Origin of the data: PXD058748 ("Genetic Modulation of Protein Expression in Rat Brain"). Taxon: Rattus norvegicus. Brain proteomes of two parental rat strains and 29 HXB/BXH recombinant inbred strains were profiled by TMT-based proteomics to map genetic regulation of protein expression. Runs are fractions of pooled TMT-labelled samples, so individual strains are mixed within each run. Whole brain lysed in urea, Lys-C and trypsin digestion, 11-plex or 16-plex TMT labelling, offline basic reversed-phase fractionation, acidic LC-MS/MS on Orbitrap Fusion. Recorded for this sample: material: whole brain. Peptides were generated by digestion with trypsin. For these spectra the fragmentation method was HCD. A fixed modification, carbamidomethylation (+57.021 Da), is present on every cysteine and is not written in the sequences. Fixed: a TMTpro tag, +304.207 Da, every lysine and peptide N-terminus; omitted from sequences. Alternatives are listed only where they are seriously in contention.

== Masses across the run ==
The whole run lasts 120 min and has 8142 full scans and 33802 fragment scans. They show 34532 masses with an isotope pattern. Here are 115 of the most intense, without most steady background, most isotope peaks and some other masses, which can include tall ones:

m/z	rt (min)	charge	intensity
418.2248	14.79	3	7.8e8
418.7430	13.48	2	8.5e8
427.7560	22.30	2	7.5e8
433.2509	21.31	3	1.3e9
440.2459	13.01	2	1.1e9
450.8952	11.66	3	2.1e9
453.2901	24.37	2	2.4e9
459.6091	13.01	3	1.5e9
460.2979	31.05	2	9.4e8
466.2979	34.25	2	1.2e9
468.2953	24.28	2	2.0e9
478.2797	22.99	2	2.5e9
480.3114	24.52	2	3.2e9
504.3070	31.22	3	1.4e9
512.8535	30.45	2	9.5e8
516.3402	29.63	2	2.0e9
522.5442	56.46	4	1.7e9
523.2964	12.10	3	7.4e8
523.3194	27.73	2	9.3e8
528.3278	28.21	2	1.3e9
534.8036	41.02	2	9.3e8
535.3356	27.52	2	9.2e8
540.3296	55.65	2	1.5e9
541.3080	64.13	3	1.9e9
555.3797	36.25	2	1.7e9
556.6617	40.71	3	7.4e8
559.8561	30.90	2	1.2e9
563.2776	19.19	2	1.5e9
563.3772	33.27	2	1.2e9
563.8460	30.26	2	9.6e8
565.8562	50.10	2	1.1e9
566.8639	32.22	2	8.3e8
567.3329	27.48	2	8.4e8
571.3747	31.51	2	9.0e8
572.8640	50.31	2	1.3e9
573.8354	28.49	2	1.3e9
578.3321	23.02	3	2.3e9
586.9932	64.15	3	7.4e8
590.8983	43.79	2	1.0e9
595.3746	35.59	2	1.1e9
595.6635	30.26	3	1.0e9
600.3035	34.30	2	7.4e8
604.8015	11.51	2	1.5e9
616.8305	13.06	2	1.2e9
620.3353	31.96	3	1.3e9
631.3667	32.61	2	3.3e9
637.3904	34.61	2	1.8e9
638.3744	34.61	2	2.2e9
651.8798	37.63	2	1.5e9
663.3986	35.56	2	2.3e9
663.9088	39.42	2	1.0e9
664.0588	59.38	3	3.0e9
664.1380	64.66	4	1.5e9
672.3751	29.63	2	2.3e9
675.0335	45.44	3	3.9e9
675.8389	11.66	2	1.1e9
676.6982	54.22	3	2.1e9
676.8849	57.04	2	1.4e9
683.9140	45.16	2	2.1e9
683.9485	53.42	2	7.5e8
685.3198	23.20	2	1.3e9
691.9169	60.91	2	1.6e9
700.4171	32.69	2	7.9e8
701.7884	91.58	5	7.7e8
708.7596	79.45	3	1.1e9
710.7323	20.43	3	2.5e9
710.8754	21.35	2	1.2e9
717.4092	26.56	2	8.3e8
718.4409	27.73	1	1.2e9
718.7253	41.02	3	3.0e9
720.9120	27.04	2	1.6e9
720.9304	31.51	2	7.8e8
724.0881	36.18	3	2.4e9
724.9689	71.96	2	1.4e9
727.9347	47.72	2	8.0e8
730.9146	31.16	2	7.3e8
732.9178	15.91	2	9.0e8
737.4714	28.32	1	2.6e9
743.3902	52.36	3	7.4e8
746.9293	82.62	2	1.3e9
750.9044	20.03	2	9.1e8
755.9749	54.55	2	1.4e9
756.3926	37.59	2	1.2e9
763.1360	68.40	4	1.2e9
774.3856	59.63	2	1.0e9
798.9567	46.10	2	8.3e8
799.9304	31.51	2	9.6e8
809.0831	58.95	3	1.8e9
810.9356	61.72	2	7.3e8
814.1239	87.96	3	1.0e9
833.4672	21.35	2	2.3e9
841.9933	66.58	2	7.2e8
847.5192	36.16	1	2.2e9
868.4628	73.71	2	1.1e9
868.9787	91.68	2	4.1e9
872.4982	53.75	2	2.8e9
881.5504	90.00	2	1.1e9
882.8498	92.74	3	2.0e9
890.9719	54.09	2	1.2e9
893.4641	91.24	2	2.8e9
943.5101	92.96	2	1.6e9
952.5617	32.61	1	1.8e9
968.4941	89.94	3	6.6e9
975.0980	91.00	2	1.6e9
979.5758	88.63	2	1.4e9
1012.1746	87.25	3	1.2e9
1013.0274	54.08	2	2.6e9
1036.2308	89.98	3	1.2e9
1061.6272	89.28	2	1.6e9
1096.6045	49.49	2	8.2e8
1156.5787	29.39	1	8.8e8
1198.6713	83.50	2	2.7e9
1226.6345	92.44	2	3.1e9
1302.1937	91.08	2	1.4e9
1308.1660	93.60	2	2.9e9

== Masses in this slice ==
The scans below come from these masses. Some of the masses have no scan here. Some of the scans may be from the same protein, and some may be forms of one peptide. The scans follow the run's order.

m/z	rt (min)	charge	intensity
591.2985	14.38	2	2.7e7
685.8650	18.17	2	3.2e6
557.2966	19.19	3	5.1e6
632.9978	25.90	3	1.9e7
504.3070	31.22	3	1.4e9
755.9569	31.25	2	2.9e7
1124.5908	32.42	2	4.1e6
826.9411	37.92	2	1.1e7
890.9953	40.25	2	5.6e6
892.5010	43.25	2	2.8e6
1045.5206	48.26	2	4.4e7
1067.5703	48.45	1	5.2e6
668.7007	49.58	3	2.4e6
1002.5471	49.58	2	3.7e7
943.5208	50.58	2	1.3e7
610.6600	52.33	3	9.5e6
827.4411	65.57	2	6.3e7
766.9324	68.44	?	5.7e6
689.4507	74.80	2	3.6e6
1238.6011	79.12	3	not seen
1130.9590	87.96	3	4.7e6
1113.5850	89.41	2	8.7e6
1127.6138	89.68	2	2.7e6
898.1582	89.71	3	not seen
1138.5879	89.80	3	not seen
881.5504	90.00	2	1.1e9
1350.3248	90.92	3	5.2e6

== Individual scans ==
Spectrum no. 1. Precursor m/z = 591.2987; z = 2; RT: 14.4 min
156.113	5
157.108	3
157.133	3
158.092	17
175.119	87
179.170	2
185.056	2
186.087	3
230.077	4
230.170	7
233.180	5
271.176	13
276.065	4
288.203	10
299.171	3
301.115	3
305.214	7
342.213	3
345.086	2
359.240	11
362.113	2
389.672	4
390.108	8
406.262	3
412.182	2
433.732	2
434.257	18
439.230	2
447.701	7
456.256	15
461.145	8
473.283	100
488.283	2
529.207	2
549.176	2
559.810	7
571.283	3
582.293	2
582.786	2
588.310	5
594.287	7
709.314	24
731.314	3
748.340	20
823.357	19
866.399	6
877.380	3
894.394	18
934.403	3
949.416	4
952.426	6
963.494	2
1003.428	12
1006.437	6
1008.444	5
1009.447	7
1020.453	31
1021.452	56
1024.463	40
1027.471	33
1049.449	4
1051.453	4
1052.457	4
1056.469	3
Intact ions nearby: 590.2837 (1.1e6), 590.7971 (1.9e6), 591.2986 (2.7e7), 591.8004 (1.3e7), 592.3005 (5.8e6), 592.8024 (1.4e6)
Best hit: ECDNALR
Certainty: confident
Not ruled out: none close
Peaks accounted for: 157.108 = y1-H2O | 158.092 = y1-NH3 | 175.119 = y1 | 186.087 = internal-NA | 230.077 = internal-DN | 271.176 = y2-NH3 | 276.065 = internal-CD | 288.203 = y2 | 299.171 = internal-NAL | 301.115 = internal-DNA | 305.214 = intact tag | 342.213 = y3-NH3 | 359.240 = y3 | 390.108 = internal-CDN | 406.262 = a1 | 434.257 = b1 | 456.256 = y4-NH3 | 461.145 = internal-CDNA | 473.283 = y4 | 571.283 = y5-NH3 | 582.293 = precursor-H2O²⁺ | 582.786 = precursor-NH3²⁺ | 588.310 = y5 | 594.287 = b2 | 709.314 = b3 | 731.314 = y6-NH3 | 748.340 = y6 | 823.357 = b4 | 866.399 = a5 | 894.394 = b5

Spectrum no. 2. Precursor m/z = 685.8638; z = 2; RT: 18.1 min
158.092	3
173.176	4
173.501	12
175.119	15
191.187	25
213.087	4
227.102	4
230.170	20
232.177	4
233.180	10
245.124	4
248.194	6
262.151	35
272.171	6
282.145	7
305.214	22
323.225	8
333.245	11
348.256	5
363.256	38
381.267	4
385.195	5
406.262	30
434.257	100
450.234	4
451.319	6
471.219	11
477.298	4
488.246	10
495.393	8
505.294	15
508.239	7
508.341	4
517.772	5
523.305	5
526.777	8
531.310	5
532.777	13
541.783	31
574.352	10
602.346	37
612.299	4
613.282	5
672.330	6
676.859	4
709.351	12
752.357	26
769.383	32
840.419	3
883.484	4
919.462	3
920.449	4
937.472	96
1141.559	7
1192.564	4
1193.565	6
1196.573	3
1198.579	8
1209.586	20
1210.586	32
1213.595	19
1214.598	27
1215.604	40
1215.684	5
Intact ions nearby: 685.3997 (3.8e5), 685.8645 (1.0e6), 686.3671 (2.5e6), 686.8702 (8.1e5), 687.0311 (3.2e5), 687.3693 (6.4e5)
Best hit: EPAPPSPESR
Certainty: confident
Not ruled out: none close
Peaks accounted for: 158.092 = y1-NH3 | 175.119 = y1 | 227.102 = internal-PE | 245.124 = y2-NH3 | 262.151 = y2 | 282.145 = internal-PPS | 305.214 = intact tag | 385.195 = y7²⁺ | 406.262 = a1 | 434.257 = b1 | 450.234 = internal-PAPPS | 471.219 = y4-NH3 | 488.246 = y4 | 508.239 = internal-PPSPE | 531.310 = b2 | 574.352 = a3 | 602.346 = b3 | 672.330 = y6 | 676.859 = precursor-H2O²⁺ | 752.357 = y7-NH3 | 769.383 = y7 | 840.419 = y8 | 883.484 = b6 | 919.462 = y9-H2O | 920.449 = y9-NH3 | 937.472 = y9

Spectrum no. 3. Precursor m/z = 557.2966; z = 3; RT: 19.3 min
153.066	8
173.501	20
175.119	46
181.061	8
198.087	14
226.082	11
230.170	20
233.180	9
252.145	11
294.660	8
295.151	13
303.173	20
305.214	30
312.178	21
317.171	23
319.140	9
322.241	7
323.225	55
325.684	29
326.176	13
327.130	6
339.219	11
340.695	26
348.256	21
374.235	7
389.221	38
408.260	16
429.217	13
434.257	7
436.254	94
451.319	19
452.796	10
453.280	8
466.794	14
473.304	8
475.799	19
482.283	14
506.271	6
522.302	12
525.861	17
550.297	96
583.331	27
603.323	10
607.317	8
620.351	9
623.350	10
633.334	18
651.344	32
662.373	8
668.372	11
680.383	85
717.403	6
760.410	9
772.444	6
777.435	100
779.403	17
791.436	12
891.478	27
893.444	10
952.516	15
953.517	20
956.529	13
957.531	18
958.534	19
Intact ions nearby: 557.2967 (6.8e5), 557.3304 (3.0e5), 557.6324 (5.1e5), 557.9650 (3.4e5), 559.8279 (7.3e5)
Best hit: MNTQNPPTGIHR
Certainty: confident
Not ruled out: none close
Peaks accounted for: 175.119 = y1 | 295.151 = y2-NH3 | 305.214 = intact tag | 312.178 = y2 | 340.695 = y6²⁺ | 389.221 = y7²⁺ | 408.260 = a1 | 436.254 = b1 | 482.283 = y4 | 506.271 = internal-PTGIH | 522.302 = a2 | 550.297 = b2 | 583.331 = y5 | 603.323 = internal-PPTGIH | 623.350 = a3 | 633.334 = b3-H2O | 651.344 = b3 | 662.373 = y6-H2O | 680.383 = y6 | 760.410 = y7-NH3 | 777.435 = y7 | 779.403 = b4 | 891.478 = y8 | 893.444 = b5

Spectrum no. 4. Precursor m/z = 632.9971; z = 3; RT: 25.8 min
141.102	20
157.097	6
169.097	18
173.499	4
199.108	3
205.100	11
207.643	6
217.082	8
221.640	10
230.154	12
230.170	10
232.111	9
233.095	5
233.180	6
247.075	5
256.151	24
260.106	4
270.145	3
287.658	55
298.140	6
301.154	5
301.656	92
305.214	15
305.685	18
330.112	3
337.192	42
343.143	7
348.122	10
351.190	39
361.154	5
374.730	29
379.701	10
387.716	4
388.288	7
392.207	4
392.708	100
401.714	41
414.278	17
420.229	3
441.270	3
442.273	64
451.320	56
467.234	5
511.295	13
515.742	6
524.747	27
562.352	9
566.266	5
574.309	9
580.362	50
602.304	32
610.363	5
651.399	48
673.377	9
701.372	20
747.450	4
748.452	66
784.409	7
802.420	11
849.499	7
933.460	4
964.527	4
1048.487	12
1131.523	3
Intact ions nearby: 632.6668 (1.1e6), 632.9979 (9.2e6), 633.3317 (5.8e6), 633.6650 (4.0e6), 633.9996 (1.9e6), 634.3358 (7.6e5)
Best hit: HCVTMDTPAEK
Certainty: confident
Not ruled out: none close
Peaks accounted for: 141.102 = internal-PA-CO | 169.097 = internal-PA | 199.108 = internal-TP | 205.100 = internal-TM-CO | 217.082 = internal-DT | 221.640 = b1²⁺ | 232.111 = internal-CV-CO | 233.095 = internal-TM | 247.075 = internal-MD | 260.106 = internal-CV | 270.145 = internal-TPA | 298.140 = internal-PAE | 301.656 = b2²⁺ | 305.214 = intact tag | 330.112 = internal-TMD-H2O | 343.143 = internal-CVT-H2O | 348.122 = internal-TMD | 351.190 = b3²⁺ | 361.154 = internal-CVT | 374.730 = y4²⁺ | 392.708 = b4-H2O²⁺ | 401.714 = b4²⁺ | 414.278 = a1 | 442.273 = b1 | 451.320 = y1 | 467.234 = b5²⁺ | 515.742 = b6-H2O²⁺ | 524.747 = b6²⁺ | 562.352 = y2-H2O | 566.266 = b7-H2O²⁺ | 574.309 = a2 | 580.362 = y2 | 602.304 = b2 | 651.399 = y3 | 673.377 = a3 | 701.372 = b3 | 748.452 = y4 | 784.409 = b4-H2O | 802.420 = b4 | 849.499 = y5 | 933.460 = b5 | 964.527 = y6 | 1048.487 = b6 | 1131.523 = b7-H2O

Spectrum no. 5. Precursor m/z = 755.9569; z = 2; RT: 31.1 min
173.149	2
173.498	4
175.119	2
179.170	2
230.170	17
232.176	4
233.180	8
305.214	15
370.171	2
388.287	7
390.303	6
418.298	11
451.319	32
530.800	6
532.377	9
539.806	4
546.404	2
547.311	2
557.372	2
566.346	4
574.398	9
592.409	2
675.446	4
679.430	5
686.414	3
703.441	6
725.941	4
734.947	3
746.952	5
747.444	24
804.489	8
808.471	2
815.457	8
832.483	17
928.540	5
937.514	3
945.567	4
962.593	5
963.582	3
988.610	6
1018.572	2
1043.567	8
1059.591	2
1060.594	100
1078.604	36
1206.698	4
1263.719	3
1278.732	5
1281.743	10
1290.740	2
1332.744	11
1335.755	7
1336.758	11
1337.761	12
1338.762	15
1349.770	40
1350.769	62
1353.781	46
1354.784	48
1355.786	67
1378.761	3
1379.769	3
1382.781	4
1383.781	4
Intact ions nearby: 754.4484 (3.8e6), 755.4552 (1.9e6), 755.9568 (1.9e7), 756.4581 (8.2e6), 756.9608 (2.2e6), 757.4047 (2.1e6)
Best hit: IREEIDK
Certainty: confident
Not ruled out: none close
Peaks accounted for: 305.214 = intact tag | 390.303 = a1 | 418.298 = b1 | 451.319 = y1 | 530.800 = b6²⁺ | 546.404 = a2 | 547.311 = y6²⁺ | 557.372 = b2-NH3 | 566.346 = y2 | 574.398 = b2 | 675.446 = a3 | 679.430 = y3 | 686.414 = b3-NH3 | 703.441 = b3 | 746.952 = precursor-H2O²⁺ | 747.444 = precursor-NH3²⁺ | 804.489 = a4 | 808.471 = y4 | 815.457 = b4-NH3 | 832.483 = b4 | 928.540 = b5-NH3 | 937.514 = y5 | 945.567 = b5 | 1043.567 = b6-NH3 | 1060.594 = b6

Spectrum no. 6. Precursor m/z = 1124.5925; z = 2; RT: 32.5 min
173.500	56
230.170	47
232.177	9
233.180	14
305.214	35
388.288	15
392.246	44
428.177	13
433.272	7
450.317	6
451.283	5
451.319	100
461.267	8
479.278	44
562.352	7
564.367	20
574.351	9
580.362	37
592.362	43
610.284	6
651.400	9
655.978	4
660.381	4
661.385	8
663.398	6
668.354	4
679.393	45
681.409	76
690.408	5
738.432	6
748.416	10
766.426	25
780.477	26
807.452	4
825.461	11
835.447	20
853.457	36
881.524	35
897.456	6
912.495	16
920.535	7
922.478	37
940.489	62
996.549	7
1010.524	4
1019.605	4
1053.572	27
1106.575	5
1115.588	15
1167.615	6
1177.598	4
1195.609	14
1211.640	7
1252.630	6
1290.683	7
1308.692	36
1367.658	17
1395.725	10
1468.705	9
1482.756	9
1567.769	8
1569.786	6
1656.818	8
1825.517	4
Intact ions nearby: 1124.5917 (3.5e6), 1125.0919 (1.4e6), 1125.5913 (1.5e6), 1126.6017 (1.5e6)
Best hit: SSLSSSSPSAGDTVTEK
Certainty: confident
Not ruled out: none close
Peaks accounted for: 305.214 = intact tag | 392.246 = b1 | 428.177 = internal-PSAGD | 451.283 = a2 | 451.319 = y1 | 461.267 = b2-H2O | 479.278 = b2 | 562.352 = y2-H2O | 564.367 = a3 | 574.351 = b3-H2O | 580.362 = y2 | 592.362 = b3 | 651.400 = a4 | 661.385 = b4-H2O | 663.398 = y3-H2O | 679.393 = b4 | 681.409 = y3 | 738.432 = a5 | 748.416 = b5-H2O | 766.426 = b5 | 780.477 = y4 | 825.461 = a6 | 835.447 = b6-H2O | 853.457 = b6 | 881.524 = y5 | 912.495 = a7 | 922.478 = b7-H2O | 940.489 = b7 | 996.549 = y6 | 1053.572 = y7 | 1115.588 = precursor-H2O²⁺ | 1167.615 = a10 | 1177.598 = b10-H2O | 1195.609 = b10 | 1211.640 = y9 | 1252.630 = b11 | 1290.683 = y10-H2O | 1308.692 = y10 | 1367.658 = b12 | 1395.725 = y11 | 1468.705 = b13 | 1482.756 = y12 | 1567.769 = b14 | 1569.786 = y13 | 1656.818 = y14

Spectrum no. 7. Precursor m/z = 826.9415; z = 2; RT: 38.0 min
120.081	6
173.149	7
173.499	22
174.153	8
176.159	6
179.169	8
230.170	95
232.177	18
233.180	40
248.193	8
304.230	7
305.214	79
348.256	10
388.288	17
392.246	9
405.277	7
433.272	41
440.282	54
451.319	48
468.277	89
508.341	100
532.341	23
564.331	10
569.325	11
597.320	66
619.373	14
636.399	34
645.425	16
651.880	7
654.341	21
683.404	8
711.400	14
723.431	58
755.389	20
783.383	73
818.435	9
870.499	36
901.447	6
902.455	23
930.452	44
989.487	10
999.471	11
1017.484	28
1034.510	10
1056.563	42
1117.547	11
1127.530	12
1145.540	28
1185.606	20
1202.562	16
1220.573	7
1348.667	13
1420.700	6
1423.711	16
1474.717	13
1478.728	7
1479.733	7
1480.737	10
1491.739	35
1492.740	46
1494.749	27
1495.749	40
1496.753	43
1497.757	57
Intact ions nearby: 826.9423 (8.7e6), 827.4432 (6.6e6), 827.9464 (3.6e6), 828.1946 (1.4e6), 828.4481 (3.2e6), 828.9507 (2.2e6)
Best hit: YEGEFSQGK
Certainty: confident
Not ruled out: none close
Peaks accounted for: 120.081 = immonium F | 305.214 = intact tag | 440.282 = a1 | 451.319 = y1 | 468.277 = b1 | 508.341 = y2 | 569.325 = a2 | 597.320 = b2 | 619.373 = y3-NH3 | 636.399 = y3 | 654.341 = b3 | 723.431 = y4 | 755.389 = a4 | 783.383 = b4 | 818.435 = precursor-NH3²⁺ | 870.499 = y5 | 902.455 = a5 | 930.452 = b5 | 989.487 = a6 | 999.471 = b6-H2O | 1017.484 = b6 | 1056.563 = y7 | 1117.547 = a7 | 1127.530 = b7-H2O | 1145.540 = b7 | 1185.606 = y8 | 1202.562 = b8

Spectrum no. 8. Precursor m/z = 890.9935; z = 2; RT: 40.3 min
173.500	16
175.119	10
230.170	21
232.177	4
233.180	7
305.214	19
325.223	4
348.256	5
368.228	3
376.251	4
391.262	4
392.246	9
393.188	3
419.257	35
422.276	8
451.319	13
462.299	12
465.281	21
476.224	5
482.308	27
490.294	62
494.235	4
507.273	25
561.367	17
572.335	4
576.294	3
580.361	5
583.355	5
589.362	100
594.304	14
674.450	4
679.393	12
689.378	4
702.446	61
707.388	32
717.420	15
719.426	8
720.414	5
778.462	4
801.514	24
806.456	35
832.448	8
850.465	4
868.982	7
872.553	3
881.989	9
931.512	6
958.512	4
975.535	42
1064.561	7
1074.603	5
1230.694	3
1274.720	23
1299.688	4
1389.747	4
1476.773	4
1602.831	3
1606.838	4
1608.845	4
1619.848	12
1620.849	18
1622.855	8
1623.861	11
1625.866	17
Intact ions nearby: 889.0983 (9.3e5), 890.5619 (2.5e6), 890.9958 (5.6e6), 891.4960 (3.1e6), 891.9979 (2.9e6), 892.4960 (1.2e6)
Best hit: SDSLVPGTHTPPIR
Certainty: confident
Not ruled out: none close
Peaks accounted for: 175.119 = y1 | 305.214 = intact tag | 368.228 = y3-NH3 | 392.246 = b1 | 393.188 = internal-PGTH | 465.281 = y4-NH3 | 482.308 = y4 | 494.235 = internal-PGTHT | 507.273 = b2 | 576.294 = b3-H2O | 583.355 = y5 | 594.304 = b3 | 679.393 = a4 | 689.378 = b4-H2O | 707.388 = b4 | 720.414 = y6 | 778.462 = a5 | 806.456 = b5 | 881.989 = precursor-H2O²⁺ | 958.512 = y9-NH3 | 975.535 = y9 | 1074.603 = y10 | 1274.720 = y12 | 1299.688 = b10 | 1389.747 = y13

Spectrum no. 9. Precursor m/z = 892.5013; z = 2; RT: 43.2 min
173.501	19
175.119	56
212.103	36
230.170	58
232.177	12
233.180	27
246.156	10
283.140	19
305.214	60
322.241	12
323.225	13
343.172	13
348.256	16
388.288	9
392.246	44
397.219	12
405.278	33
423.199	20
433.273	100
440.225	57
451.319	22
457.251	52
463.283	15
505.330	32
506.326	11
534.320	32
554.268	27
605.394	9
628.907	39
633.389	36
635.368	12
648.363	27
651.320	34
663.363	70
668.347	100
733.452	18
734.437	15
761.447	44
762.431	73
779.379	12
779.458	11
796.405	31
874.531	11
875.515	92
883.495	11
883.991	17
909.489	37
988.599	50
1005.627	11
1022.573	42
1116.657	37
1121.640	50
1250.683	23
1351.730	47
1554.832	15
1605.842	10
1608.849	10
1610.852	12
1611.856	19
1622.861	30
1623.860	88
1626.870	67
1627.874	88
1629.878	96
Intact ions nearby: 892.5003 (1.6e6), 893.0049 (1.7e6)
Best hit: QTEVLLQPNPNAR
Certainty: confident
Not ruled out: none close
Peaks accounted for: 175.119 = y1 | 212.103 = internal-PN | 246.156 = y2 | 283.140 = internal-PNA | 305.214 = intact tag | 343.172 = y3-NH3 | 405.278 = a1 | 423.199 = internal-PNPN | 433.273 = b1 | 440.225 = y4-NH3 | 457.251 = y4 | 506.326 = a2 | 534.320 = b2 | 554.268 = y5-NH3 | 635.368 = a3 | 651.320 = y6-NH3 | 663.363 = b3 | 668.347 = y6 | 734.437 = a4 | 762.431 = b4 | 779.379 = y7-NH3 | 796.405 = y7 | 875.515 = b5 | 883.495 = precursor-H2O²⁺ | 883.991 = precursor-NH3²⁺ | 909.489 = y8 | 988.599 = b6 | 1022.573 = y9 | 1116.657 = b7 | 1121.640 = y10 | 1250.683 = y11 | 1351.730 = y12

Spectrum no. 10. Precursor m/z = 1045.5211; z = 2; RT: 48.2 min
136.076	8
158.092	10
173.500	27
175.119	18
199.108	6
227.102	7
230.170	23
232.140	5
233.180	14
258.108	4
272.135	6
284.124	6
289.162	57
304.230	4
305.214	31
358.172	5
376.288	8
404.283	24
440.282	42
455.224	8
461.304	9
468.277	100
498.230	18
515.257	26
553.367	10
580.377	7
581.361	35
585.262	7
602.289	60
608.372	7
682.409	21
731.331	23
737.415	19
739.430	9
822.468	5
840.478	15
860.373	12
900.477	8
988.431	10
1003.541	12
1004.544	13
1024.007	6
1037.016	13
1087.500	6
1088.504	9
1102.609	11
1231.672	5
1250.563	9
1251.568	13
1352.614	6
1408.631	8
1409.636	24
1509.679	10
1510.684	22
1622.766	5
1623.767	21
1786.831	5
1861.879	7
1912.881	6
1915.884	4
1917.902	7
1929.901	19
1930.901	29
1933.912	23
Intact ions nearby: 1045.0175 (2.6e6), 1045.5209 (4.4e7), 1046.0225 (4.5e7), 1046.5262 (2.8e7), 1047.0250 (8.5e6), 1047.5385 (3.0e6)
Best hit: YLTGTYVQEESPEGGR
Certainty: confident
Not ruled out: none close
Peaks accounted for: 136.076 = immonium Y | 158.092 = y1-NH3 | 175.119 = y1 | 199.108 = internal-PE-CO | 227.102 = internal-PE | 232.140 = y2 | 258.108 = internal-QE | 272.135 = y3-NH3 | 284.124 = internal-PEG | 289.162 = y3 | 305.214 = intact tag | 440.282 = a1 | 468.277 = b1 | 498.230 = y5-NH3 | 515.257 = y5 | 553.367 = a2 | 581.361 = b2 | 585.262 = y6-NH3 | 602.289 = y6 | 682.409 = b3 | 731.331 = y7 | 739.430 = b4 | 822.468 = b5-H2O | 840.478 = b5 | 860.373 = y8 | 988.431 = y9 | 1003.541 = b6 | 1004.544 = b6 13C | 1037.016 = precursor-NH3²⁺ | 1087.500 = y10 | 1102.609 = b7 | 1250.563 = y11 | 1251.568 = y11 13C | 1408.631 = y13 | 1509.679 = y14 | 1622.766 = y15

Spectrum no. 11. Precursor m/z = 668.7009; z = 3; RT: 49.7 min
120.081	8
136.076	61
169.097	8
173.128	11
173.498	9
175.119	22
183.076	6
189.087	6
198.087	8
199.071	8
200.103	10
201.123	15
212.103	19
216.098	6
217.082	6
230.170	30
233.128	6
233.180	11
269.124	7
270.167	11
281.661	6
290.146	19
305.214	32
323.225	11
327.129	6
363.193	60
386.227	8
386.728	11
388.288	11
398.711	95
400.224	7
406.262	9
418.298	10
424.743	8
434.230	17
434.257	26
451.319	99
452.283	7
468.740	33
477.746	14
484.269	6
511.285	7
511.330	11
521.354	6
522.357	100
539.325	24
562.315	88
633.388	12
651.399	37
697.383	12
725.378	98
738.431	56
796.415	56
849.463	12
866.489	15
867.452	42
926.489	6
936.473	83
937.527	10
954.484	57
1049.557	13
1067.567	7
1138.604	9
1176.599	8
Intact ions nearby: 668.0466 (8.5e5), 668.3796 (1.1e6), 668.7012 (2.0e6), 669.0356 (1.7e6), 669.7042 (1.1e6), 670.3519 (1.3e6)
Best hit: EQYAASLAQSEAK
Certainty: confident
Not ruled out: none close
Peaks accounted for: 136.076 = immonium Y | 173.128 = internal-SL-CO | 189.087 = internal-SE-CO | 198.087 = internal-QS-H2O | 199.071 = internal-SE-H2O | 200.103 = internal-AQ | 201.123 = internal-SL | 216.098 = internal-QS | 217.082 = internal-SE | 305.214 = intact tag | 406.262 = a1 | 424.743 = y5-H2O²⁺ | 434.257 = b1 | 451.319 = y1 | 522.357 = y2 | 562.315 = b2 | 633.388 = y3-H2O | 651.399 = y3 | 697.383 = a3 | 725.378 = b3 | 738.431 = y4 | 796.415 = b4 | 849.463 = y5-NH3 | 866.489 = y5 | 867.452 = b5 | 926.489 = a6 | 936.473 = b6-H2O | 937.527 = y6 | 954.484 = b6 | 1049.557 = b7-H2O | 1067.567 = b7 | 1138.604 = b8

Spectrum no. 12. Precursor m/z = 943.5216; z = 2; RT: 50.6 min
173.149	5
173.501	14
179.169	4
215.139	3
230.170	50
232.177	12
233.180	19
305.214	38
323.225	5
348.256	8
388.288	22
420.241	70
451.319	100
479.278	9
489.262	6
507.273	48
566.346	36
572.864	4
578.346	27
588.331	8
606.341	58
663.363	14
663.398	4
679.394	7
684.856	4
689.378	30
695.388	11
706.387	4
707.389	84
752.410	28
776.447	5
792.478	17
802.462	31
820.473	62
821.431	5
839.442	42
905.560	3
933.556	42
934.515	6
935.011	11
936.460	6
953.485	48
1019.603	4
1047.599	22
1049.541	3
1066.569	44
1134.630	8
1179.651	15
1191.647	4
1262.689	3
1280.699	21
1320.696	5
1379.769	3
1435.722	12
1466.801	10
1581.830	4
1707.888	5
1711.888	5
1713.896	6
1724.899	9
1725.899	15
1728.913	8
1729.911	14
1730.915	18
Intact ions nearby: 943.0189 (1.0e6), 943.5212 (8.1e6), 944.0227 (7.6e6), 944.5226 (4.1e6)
Best hit: DSVTILNSGEDK
Certainty: confident
Not ruled out: none close
Peaks accounted for: 215.139 = internal-TI | 305.214 = intact tag | 420.241 = b1 | 451.319 = y1 | 479.278 = a2 | 489.262 = b2-H2O | 507.273 = b2 | 566.346 = y2 | 578.346 = a3 | 588.331 = b3-H2O | 606.341 = b3 | 679.394 = a4 | 689.378 = b4-H2O | 695.388 = y3 | 707.389 = b4 | 752.410 = y4 | 792.478 = a5 | 802.462 = b5-H2O | 820.473 = b5 | 821.431 = y5-H2O | 839.442 = y5 | 905.560 = a6 | 933.556 = b6 | 934.515 = precursor-H2O²⁺ | 935.011 = precursor-NH3²⁺ | 936.460 = y6-NH3 | 953.485 = y6 | 1019.603 = a7 | 1047.599 = b7 | 1049.541 = y7-NH3 | 1066.569 = y7 | 1134.630 = b8 | 1179.651 = y8 | 1191.647 = b9 | 1262.689 = y9-H2O | 1280.699 = y9 | 1320.696 = b10 | 1379.769 = y10 | 1435.722 = b11 | 1466.801 = y11

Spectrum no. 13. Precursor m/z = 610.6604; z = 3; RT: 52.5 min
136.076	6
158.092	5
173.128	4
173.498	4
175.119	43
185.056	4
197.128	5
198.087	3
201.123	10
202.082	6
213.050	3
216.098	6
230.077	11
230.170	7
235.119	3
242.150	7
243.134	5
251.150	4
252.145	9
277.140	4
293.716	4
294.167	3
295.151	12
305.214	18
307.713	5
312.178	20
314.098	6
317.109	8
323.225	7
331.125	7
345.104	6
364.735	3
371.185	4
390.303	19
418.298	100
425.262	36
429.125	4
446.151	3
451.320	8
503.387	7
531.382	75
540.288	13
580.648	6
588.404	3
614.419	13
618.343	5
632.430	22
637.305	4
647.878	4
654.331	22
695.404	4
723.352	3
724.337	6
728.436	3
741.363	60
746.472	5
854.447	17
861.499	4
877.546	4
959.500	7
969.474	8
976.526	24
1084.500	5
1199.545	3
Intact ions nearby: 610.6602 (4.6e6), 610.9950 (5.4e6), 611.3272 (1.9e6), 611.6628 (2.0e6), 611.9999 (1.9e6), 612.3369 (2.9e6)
Best hit: LLTNDDLSNDIHR
Certainty: confident
Not ruled out: none close
Peaks accounted for: 158.092 = y1-NH3 | 173.128 = internal-LS-CO | 175.119 = y1 | 198.087 = internal-TN-H2O | 201.123 = internal-LS | 202.082 = internal-SN | 216.098 = internal-TN | 230.077 = internal-ND | 251.150 = internal-IH | 294.167 = y2-H2O | 295.151 = y2-NH3 | 305.214 = intact tag | 312.178 = y2 | 317.109 = internal-SND | 331.125 = internal-TND | 345.104 = internal-NDD | 371.185 = y6²⁺ | 390.303 = a1 | 418.298 = b1 | 425.262 = y3 | 446.151 = internal-TNDD | 503.387 = a2 | 531.382 = b2 | 540.288 = y4 | 614.419 = b3-H2O | 632.430 = b3 | 637.305 = y5-NH3 | 654.331 = y5 | 723.352 = y6-H2O | 724.337 = y6-NH3 | 741.363 = y6 | 746.472 = b4 | 854.447 = y7 | 861.499 = b5 | 959.500 = b6-NH3 | 969.474 = y8 | 976.526 = b6 | 1084.500 = y9

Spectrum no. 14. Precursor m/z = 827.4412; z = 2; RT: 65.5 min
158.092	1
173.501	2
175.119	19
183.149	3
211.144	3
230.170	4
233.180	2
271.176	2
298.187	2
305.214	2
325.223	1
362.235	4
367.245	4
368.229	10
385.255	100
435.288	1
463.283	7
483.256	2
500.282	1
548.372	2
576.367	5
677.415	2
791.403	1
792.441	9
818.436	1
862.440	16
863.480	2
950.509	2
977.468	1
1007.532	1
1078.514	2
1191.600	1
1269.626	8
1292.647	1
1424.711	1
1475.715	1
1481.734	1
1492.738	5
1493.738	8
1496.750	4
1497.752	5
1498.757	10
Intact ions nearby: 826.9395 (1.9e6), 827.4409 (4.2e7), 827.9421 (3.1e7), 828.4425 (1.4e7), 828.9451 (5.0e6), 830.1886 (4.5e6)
Best hit: GTITDASGFDPLR
Certainty: confident
Not ruled out: none close
Peaks accounted for: 158.092 = y1-NH3 | 175.119 = y1 | 183.149 = internal-PL-CO | 211.144 = internal-PL | 271.176 = y2-NH3 | 305.214 = intact tag | 362.235 = b1 | 367.245 = y3-H2O | 368.229 = y3-NH3 | 385.255 = y3 | 435.288 = a2 | 463.283 = b2 | 483.256 = y4-NH3 | 500.282 = y4 | 548.372 = a3 | 576.367 = b3 | 677.415 = b4 | 791.403 = y7 | 792.441 = b5 | 818.436 = precursor-H2O²⁺ | 862.440 = y8 | 863.480 = b6 | 950.509 = b7 | 977.468 = y9 | 1007.532 = b8 | 1078.514 = y10 | 1191.600 = y11 | 1269.626 = b10 | 1292.647 = y12

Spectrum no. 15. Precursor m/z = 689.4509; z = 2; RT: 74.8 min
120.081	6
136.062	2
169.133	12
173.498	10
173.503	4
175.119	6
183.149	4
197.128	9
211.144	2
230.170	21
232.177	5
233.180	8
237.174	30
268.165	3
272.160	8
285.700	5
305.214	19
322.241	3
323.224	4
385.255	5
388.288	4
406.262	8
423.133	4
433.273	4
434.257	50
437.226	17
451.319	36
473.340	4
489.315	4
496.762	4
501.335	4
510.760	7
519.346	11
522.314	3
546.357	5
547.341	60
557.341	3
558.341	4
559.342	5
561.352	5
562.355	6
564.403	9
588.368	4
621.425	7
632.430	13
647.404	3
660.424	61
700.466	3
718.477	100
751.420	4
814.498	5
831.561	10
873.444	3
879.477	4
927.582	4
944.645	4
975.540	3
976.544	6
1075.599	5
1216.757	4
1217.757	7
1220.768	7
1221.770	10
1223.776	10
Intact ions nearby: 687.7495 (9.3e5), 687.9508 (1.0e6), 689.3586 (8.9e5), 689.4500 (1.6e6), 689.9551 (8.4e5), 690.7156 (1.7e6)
Best hit: ELLPGLK
Certainty: tentative
Not ruled out: EILPGLK, tentative
Fragments explained for the leading candidate: 183.149 = internal-LP-CO | 211.144 = internal-LP | 268.165 = internal-LPG | 305.214 = intact tag | 406.262 = a1 | 434.257 = b1 | 451.319 = y1 | 519.346 = a2 | 547.341 = b2 | 564.403 = y2 | 621.425 = y3 | 632.430 = a3 | 660.424 = b3 | 700.466 = y4-H2O | 718.477 = y4 | 814.498 = b5 | 831.561 = y5 | 927.582 = b6 | 944.645 = y6

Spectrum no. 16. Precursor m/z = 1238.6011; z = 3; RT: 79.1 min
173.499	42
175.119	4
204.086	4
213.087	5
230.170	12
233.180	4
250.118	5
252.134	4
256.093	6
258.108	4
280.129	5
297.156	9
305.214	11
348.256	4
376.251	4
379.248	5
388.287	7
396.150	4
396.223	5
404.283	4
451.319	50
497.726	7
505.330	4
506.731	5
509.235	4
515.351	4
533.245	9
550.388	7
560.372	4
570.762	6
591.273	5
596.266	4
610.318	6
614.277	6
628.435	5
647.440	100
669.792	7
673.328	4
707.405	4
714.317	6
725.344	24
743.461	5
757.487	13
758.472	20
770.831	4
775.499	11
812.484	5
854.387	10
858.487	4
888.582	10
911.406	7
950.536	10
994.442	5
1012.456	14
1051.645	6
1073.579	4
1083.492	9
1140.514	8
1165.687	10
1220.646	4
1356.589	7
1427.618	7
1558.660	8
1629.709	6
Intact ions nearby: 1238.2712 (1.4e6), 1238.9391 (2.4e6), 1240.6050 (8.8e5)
Best hit: SSMDEGTAGSEAMATEEM(+15.99)SNLVNYIQPVK
Certainty: confident
Not ruled out: none close
Peaks accounted for: 305.214 = intact tag | 451.319 = y1 | 550.388 = y2 | 610.318 = b3 | 647.440 = y3 | 725.344 = b4 | 757.487 = y4-H2O | 758.472 = y4-NH3 | 775.499 = y4 | 854.387 = b5 | 888.582 = y5 | 911.406 = b6 | 994.442 = b7-H2O | 1012.456 = b7 | 1051.645 = y6 | 1083.492 = b8 | 1140.514 = b9 | 1165.687 = y7 | 1356.589 = b11 | 1427.618 = b12 | 1558.660 = b13 | 1629.709 = b14

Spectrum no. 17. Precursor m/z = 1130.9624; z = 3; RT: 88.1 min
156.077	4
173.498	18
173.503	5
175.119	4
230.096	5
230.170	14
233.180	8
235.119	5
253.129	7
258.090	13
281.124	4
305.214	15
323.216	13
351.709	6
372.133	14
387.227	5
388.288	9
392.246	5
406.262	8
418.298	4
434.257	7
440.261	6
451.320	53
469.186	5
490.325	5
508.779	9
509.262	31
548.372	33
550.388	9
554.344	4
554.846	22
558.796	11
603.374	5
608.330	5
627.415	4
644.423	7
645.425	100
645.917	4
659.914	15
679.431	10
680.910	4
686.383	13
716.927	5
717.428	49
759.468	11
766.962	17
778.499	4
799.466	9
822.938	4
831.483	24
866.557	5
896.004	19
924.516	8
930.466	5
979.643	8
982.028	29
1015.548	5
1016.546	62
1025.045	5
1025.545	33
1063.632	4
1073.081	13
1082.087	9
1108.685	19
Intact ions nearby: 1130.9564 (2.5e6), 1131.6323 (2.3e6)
Best hit: EKIEPIDVEEGDSIVLPCNPPK
Certainty: confident
Not ruled out: none close
Peaks accounted for: 230.096 = internal-PC-CO | 258.090 = internal-PC | 305.214 = intact tag | 323.216 = y3²⁺ | 372.133 = internal-PCN | 406.262 = a1 | 434.257 = b1 | 451.320 = y1 | 469.186 = internal-PCNP | 490.325 = b3²⁺ | 508.779 = y6²⁺ | 548.372 = y2 | 554.846 = b4²⁺ | 603.374 = b5²⁺ | 627.415 = y3-H2O | 645.425 = y3 | 659.914 = b6²⁺ | 717.428 = b7²⁺ | 759.468 = y4 | 766.962 = b8²⁺ | 831.483 = b9²⁺ | 866.557 = b2 | 896.004 = b10²⁺ | 924.516 = b11²⁺ | 979.643 = b3 | 982.028 = b12²⁺ | 1016.546 = y6 | 1025.545 = b13²⁺ | 1073.081 = b14-H2O²⁺ | 1082.087 = b14²⁺ | 1108.685 = b4

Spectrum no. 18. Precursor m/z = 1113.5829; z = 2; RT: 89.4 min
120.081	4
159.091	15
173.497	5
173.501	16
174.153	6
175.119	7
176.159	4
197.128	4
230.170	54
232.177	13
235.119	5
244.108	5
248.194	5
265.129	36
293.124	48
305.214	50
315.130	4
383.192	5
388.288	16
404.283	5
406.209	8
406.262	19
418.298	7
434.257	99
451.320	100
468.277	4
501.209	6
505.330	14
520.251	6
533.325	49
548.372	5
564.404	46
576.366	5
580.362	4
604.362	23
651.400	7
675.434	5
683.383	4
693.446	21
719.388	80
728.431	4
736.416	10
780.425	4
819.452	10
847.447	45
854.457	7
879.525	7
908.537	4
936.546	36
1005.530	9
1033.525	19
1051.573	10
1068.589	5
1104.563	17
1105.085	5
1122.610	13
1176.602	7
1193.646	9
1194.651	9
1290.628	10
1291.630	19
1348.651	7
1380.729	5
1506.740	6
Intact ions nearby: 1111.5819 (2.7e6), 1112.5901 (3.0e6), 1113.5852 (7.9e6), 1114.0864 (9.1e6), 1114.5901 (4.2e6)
Best hit: EVADQWAADGWELK
Certainty: confident
Not ruled out: none close
Peaks accounted for: 159.091 = immonium W | 244.108 = internal-GW | 305.214 = intact tag | 315.130 = internal-ADQ | 406.262 = a1 | 434.257 = b1 | 451.320 = y1 | 501.209 = internal-ADQW | 505.330 = a2 | 533.325 = b2 | 564.404 = y2 | 576.366 = a3 | 604.362 = b3 | 675.434 = y3-H2O | 693.446 = y3 | 719.388 = b4 | 819.452 = a5 | 847.447 = b5 | 879.525 = y4 | 936.546 = y5 | 1005.530 = a6 | 1033.525 = b6 | 1051.573 = y6 | 1104.563 = b7 | 1122.610 = y7 | 1193.646 = y8 | 1194.651 = y8 13C | 1290.628 = b9

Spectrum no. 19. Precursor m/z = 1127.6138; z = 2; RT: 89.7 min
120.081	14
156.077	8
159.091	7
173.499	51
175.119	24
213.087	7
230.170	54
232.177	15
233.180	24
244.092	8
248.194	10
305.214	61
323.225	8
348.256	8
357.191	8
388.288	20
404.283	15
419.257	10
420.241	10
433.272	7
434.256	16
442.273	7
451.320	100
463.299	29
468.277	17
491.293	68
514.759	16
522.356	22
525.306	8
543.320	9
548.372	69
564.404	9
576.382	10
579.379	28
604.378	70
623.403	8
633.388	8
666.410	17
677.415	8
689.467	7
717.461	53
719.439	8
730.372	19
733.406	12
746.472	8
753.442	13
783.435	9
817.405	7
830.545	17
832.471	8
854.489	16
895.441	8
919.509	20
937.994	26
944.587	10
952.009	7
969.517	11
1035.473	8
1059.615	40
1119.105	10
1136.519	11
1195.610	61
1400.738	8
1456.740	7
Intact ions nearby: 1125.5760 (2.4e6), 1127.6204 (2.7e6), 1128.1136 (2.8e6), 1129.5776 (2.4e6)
Best hit: WLLLNDPEDTSSGAK
Certainty: confident
Not ruled out: none close
Peaks accounted for: 159.091 = immonium W | 213.087 = internal-DP | 305.214 = intact tag | 451.320 = y1 | 463.299 = a1 | 491.293 = b1 | 522.356 = y2 | 576.382 = a2 | 579.379 = y3 | 604.378 = b2 | 666.410 = y4 | 689.467 = a3 | 717.461 = b3 | 753.442 = y5 | 830.545 = b4 | 854.489 = y6 | 944.587 = b5 | 969.517 = y7 | 1059.615 = b6 | 1119.105 = precursor-NH3²⁺ | 1195.610 = y9 | 1400.738 = b9

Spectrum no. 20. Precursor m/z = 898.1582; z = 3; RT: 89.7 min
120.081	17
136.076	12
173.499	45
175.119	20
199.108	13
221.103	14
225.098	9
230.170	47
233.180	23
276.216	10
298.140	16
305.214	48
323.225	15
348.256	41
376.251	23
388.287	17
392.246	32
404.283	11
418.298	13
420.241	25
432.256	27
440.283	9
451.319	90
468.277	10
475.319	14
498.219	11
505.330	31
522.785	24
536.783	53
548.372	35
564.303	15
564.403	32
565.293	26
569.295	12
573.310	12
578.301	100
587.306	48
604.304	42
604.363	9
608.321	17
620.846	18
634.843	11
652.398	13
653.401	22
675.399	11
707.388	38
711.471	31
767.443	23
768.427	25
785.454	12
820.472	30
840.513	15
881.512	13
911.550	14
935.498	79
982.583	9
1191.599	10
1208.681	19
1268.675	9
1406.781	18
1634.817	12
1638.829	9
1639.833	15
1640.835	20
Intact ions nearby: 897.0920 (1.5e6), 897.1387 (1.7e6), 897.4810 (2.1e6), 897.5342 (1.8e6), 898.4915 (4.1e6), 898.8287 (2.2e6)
Best hit: DSTVIDHTLPTPEAAEFLK
Certainty: confident
Not ruled out: none close
Peaks accounted for: 120.081 = immonium F | 199.108 = internal-PT | 298.140 = internal-PEA | 305.214 = intact tag | 392.246 = a1 | 420.241 = b1 | 451.319 = y1 | 498.219 = internal-PEAAE | 536.783 = b7²⁺ | 564.403 = y2 | 578.301 = b8-H2O²⁺ | 587.306 = b8²⁺ | 608.321 = b3 | 634.843 = b9-H2O²⁺ | 707.388 = b4 | 711.471 = y3 | 820.472 = b5 | 840.513 = y4 | 911.550 = y5 | 935.498 = b6 | 982.583 = y6 | 1208.681 = y8 | 1268.675 = b9-H2O | 1406.781 = y10

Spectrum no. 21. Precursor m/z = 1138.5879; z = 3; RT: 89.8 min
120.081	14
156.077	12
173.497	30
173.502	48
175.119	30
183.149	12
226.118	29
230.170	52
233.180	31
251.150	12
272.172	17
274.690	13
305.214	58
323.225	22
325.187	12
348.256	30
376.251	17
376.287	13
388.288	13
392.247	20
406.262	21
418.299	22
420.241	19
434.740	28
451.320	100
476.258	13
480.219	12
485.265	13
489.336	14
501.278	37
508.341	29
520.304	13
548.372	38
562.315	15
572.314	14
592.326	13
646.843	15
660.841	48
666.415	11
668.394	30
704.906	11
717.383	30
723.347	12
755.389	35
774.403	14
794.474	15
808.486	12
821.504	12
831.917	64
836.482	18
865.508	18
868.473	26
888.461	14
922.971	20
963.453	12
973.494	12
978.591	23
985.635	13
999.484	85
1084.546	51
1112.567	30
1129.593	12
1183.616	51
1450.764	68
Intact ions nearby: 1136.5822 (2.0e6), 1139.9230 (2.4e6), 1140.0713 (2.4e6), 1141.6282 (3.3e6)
Best hit: ASEYITDVHLNDLSTPQILPSNESVNPR
Certainty: confident
Not ruled out: none close
Peaks accounted for: 175.119 = y1 | 226.118 = internal-PQ | 251.150 = internal-HL | 272.172 = y2 | 305.214 = intact tag | 348.256 = a1 | 376.251 = b1 | 480.219 = internal-HLND | 572.314 = y5 | 592.326 = b3 | 660.841 = b9²⁺ | 717.383 = b10²⁺ | 755.389 = b4 | 774.403 = b11²⁺ | 831.917 = b12²⁺ | 868.473 = b5 | 888.461 = b13²⁺ | 922.971 = b14-H2O²⁺ | 973.494 = b15-H2O²⁺ | 999.484 = y9 | 1084.546 = b7 | 1112.567 = y10 | 1183.616 = b8 | 1450.764 = y13

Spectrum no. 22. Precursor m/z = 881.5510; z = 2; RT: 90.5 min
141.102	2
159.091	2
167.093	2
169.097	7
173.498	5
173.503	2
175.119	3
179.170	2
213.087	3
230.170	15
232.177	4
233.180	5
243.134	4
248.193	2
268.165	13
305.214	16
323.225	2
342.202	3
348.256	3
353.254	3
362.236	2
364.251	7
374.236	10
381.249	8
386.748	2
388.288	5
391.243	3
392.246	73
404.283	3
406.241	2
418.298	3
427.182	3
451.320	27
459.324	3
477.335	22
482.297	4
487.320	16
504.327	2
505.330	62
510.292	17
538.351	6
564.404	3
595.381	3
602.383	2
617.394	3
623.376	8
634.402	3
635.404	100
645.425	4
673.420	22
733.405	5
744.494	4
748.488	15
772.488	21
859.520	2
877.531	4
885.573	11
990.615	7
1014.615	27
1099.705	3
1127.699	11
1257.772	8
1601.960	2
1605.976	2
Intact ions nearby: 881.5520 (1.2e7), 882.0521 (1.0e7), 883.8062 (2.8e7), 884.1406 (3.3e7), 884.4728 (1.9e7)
Best hit: SIPAVLEIPSK
Certainty: confident
Not ruled out: none close
Peaks accounted for: 141.102 = internal-PA-CO | 169.097 = internal-PA | 243.134 = internal-LE | 268.165 = internal-PAV | 305.214 = intact tag | 342.202 = internal-VLE | 364.251 = a1 | 381.249 = internal-IPAV | 392.246 = b1 | 451.320 = y1 | 477.335 = a2 | 487.320 = b2-H2O | 505.330 = b2 | 510.292 = internal-PAVLE | 538.351 = y2 | 602.383 = b3 | 617.394 = y3-H2O | 623.376 = internal-PAVLEI | 635.404 = y3 | 645.425 = a4 | 673.420 = b4 | 744.494 = a5 | 748.488 = y4 | 772.488 = b5 | 859.520 = y5-H2O | 877.531 = y5 | 885.573 = b6 | 990.615 = y6 | 1014.615 = b7 | 1099.705 = a8 | 1127.699 = b8 | 1257.772 = y9

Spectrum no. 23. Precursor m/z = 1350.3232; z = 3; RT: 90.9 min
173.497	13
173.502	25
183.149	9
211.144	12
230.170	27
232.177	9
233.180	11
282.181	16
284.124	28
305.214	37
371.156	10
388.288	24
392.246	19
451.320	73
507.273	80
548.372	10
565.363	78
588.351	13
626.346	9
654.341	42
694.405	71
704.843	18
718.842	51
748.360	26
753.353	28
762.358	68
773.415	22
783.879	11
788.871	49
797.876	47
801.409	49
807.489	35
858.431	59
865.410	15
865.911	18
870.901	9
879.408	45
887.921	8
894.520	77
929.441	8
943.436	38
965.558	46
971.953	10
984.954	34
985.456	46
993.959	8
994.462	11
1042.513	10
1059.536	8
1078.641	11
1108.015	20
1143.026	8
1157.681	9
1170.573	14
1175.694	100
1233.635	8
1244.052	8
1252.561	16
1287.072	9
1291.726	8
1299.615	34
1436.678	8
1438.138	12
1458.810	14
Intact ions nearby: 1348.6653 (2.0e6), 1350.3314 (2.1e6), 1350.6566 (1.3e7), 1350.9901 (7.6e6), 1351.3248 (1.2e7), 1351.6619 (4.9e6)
Best hit: SDFFGPSQEHSAYQTIDSSDSPADPLASLENK
Certainty: confident
Not ruled out: none close
Peaks accounted for: 183.149 = internal-PL-CO | 211.144 = internal-PL | 282.181 = internal-PLA | 284.124 = internal-PAD | 305.214 = intact tag | 371.156 = internal-DSPA | 392.246 = b1 | 451.320 = y1 | 507.273 = b2 | 565.363 = y2 | 588.351 = y8²⁺ | 626.346 = a3 | 654.341 = b3 | 694.405 = y3 | 718.842 = b10²⁺ | 753.353 = b11-H2O²⁺ | 762.358 = b11²⁺ | 773.415 = a4 | 788.871 = b12-H2O²⁺ | 797.876 = b12²⁺ | 801.409 = b4 | 807.489 = y4 | 858.431 = b5 | 870.901 = b13-NH3²⁺ | 879.408 = b13²⁺ | 894.520 = y5 | 943.436 = b14²⁺ | 965.558 = y6 | 984.954 = b15-H2O²⁺ | 985.456 = b15-NH3²⁺ | 993.959 = b15²⁺ | 994.462 = b15²⁺ 13C | 1042.513 = b7 | 1078.641 = y7 | 1108.015 = b17²⁺ | 1143.026 = b18-NH3²⁺ | 1157.681 = y8-H2O | 1170.573 = b8 | 1175.694 = y8 | 1244.052 = b20-NH3²⁺ | 1252.561 = b20²⁺ | 1287.072 = b21-H2O²⁺ | 1299.615 = b9 | 1436.678 = b10 | 1458.810 = y11

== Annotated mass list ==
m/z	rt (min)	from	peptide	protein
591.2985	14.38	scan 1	ECDNALR	Tln1
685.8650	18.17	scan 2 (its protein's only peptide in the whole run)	EPAPPSPESR	Acbd4 (rests on one peptide)
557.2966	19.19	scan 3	MNTQNPPTGIHR	Ocrl
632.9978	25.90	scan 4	HCVTMDTPAEK	Lrpprc
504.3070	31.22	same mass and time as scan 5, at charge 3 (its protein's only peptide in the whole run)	IREEIDK	Septin5 (rests on one peptide)
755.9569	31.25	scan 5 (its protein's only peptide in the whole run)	IREEIDK	Septin5 (rests on one peptide)
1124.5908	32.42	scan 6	SSLSSSSPSAGDTVTEK	Lrpprc
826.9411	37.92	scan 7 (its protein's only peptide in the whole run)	YEGEFSQGK	Morn4 (rests on one peptide)
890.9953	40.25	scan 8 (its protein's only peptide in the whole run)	SDSLVPGTHTPPIR	Phactr1 (rests on one peptide)
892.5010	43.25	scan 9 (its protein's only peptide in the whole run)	QTEVLLQPNPNAR	Sh3glb1 (rests on one peptide)
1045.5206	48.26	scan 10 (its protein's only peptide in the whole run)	YLTGTYVQEESPEGGR	a variant or close relative of Agap1 (rests on one peptide)
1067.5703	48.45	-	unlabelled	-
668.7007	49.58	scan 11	EQYAASLAQSEAK	Macf1
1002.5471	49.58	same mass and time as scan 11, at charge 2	EQYAASLAQSEAK	Macf1
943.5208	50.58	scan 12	DSVTILNSGEDK	Ocrl
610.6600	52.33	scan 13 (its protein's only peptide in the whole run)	LLTNDDLSNDIHR	Cyp7b1 (rests on one peptide)
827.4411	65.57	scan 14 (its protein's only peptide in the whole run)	GTITDASGFDPLR	Anxa11 (rests on one peptide)
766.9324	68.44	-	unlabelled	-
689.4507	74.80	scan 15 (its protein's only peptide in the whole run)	ELLPGLK (I or L uncertain)	Gpx5 (rests on one peptide)
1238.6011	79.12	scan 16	SSMDEGTAGSEAMATEEM(+15.99)SNLVNYIQPVK	Plcb1
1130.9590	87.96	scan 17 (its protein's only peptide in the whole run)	EKIEPIDVEEGDSIVLPCNPPK	Chl1 (rests on one peptide)
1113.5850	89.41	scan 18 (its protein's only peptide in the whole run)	EVADQWAADGWELK	Clgn (rests on one peptide)
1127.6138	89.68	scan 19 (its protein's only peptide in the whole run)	WLLLNDPEDTSSGAK	Myof (rests on one peptide)
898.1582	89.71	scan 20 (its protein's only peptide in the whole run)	DSTVIDHTLPTPEAAEFLK	Kdm4a (rests on one peptide)
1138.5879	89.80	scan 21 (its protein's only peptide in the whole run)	ASEYITDVHLNDLSTPQILPSNESVNPR	Usp33 (rests on one peptide)
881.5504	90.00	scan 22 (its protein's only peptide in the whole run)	SIPAVLEIPSK	Atp6v1f (rests on one peptide)
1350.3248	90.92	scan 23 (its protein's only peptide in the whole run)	SDFFGPSQEHSAYQTIDSSDSPADPLASLENK	Agtrap (rests on one peptide)

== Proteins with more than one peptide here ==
- Scans 3 and 12: 2 peptides of Inositol polyphosphate 5-phosphatase OCRL (Ocrl, D3ZGS3). These scans cover residues 166-177 and 642-653 of its 902 residues.
- Scans 4 and 6: 2 peptides of Leucine-rich PPR motif-containing protein, mitochondrial (Lrpprc, Q5SGE0). These scans cover residues 378-388 and 1020-1036 of its 1392 residues.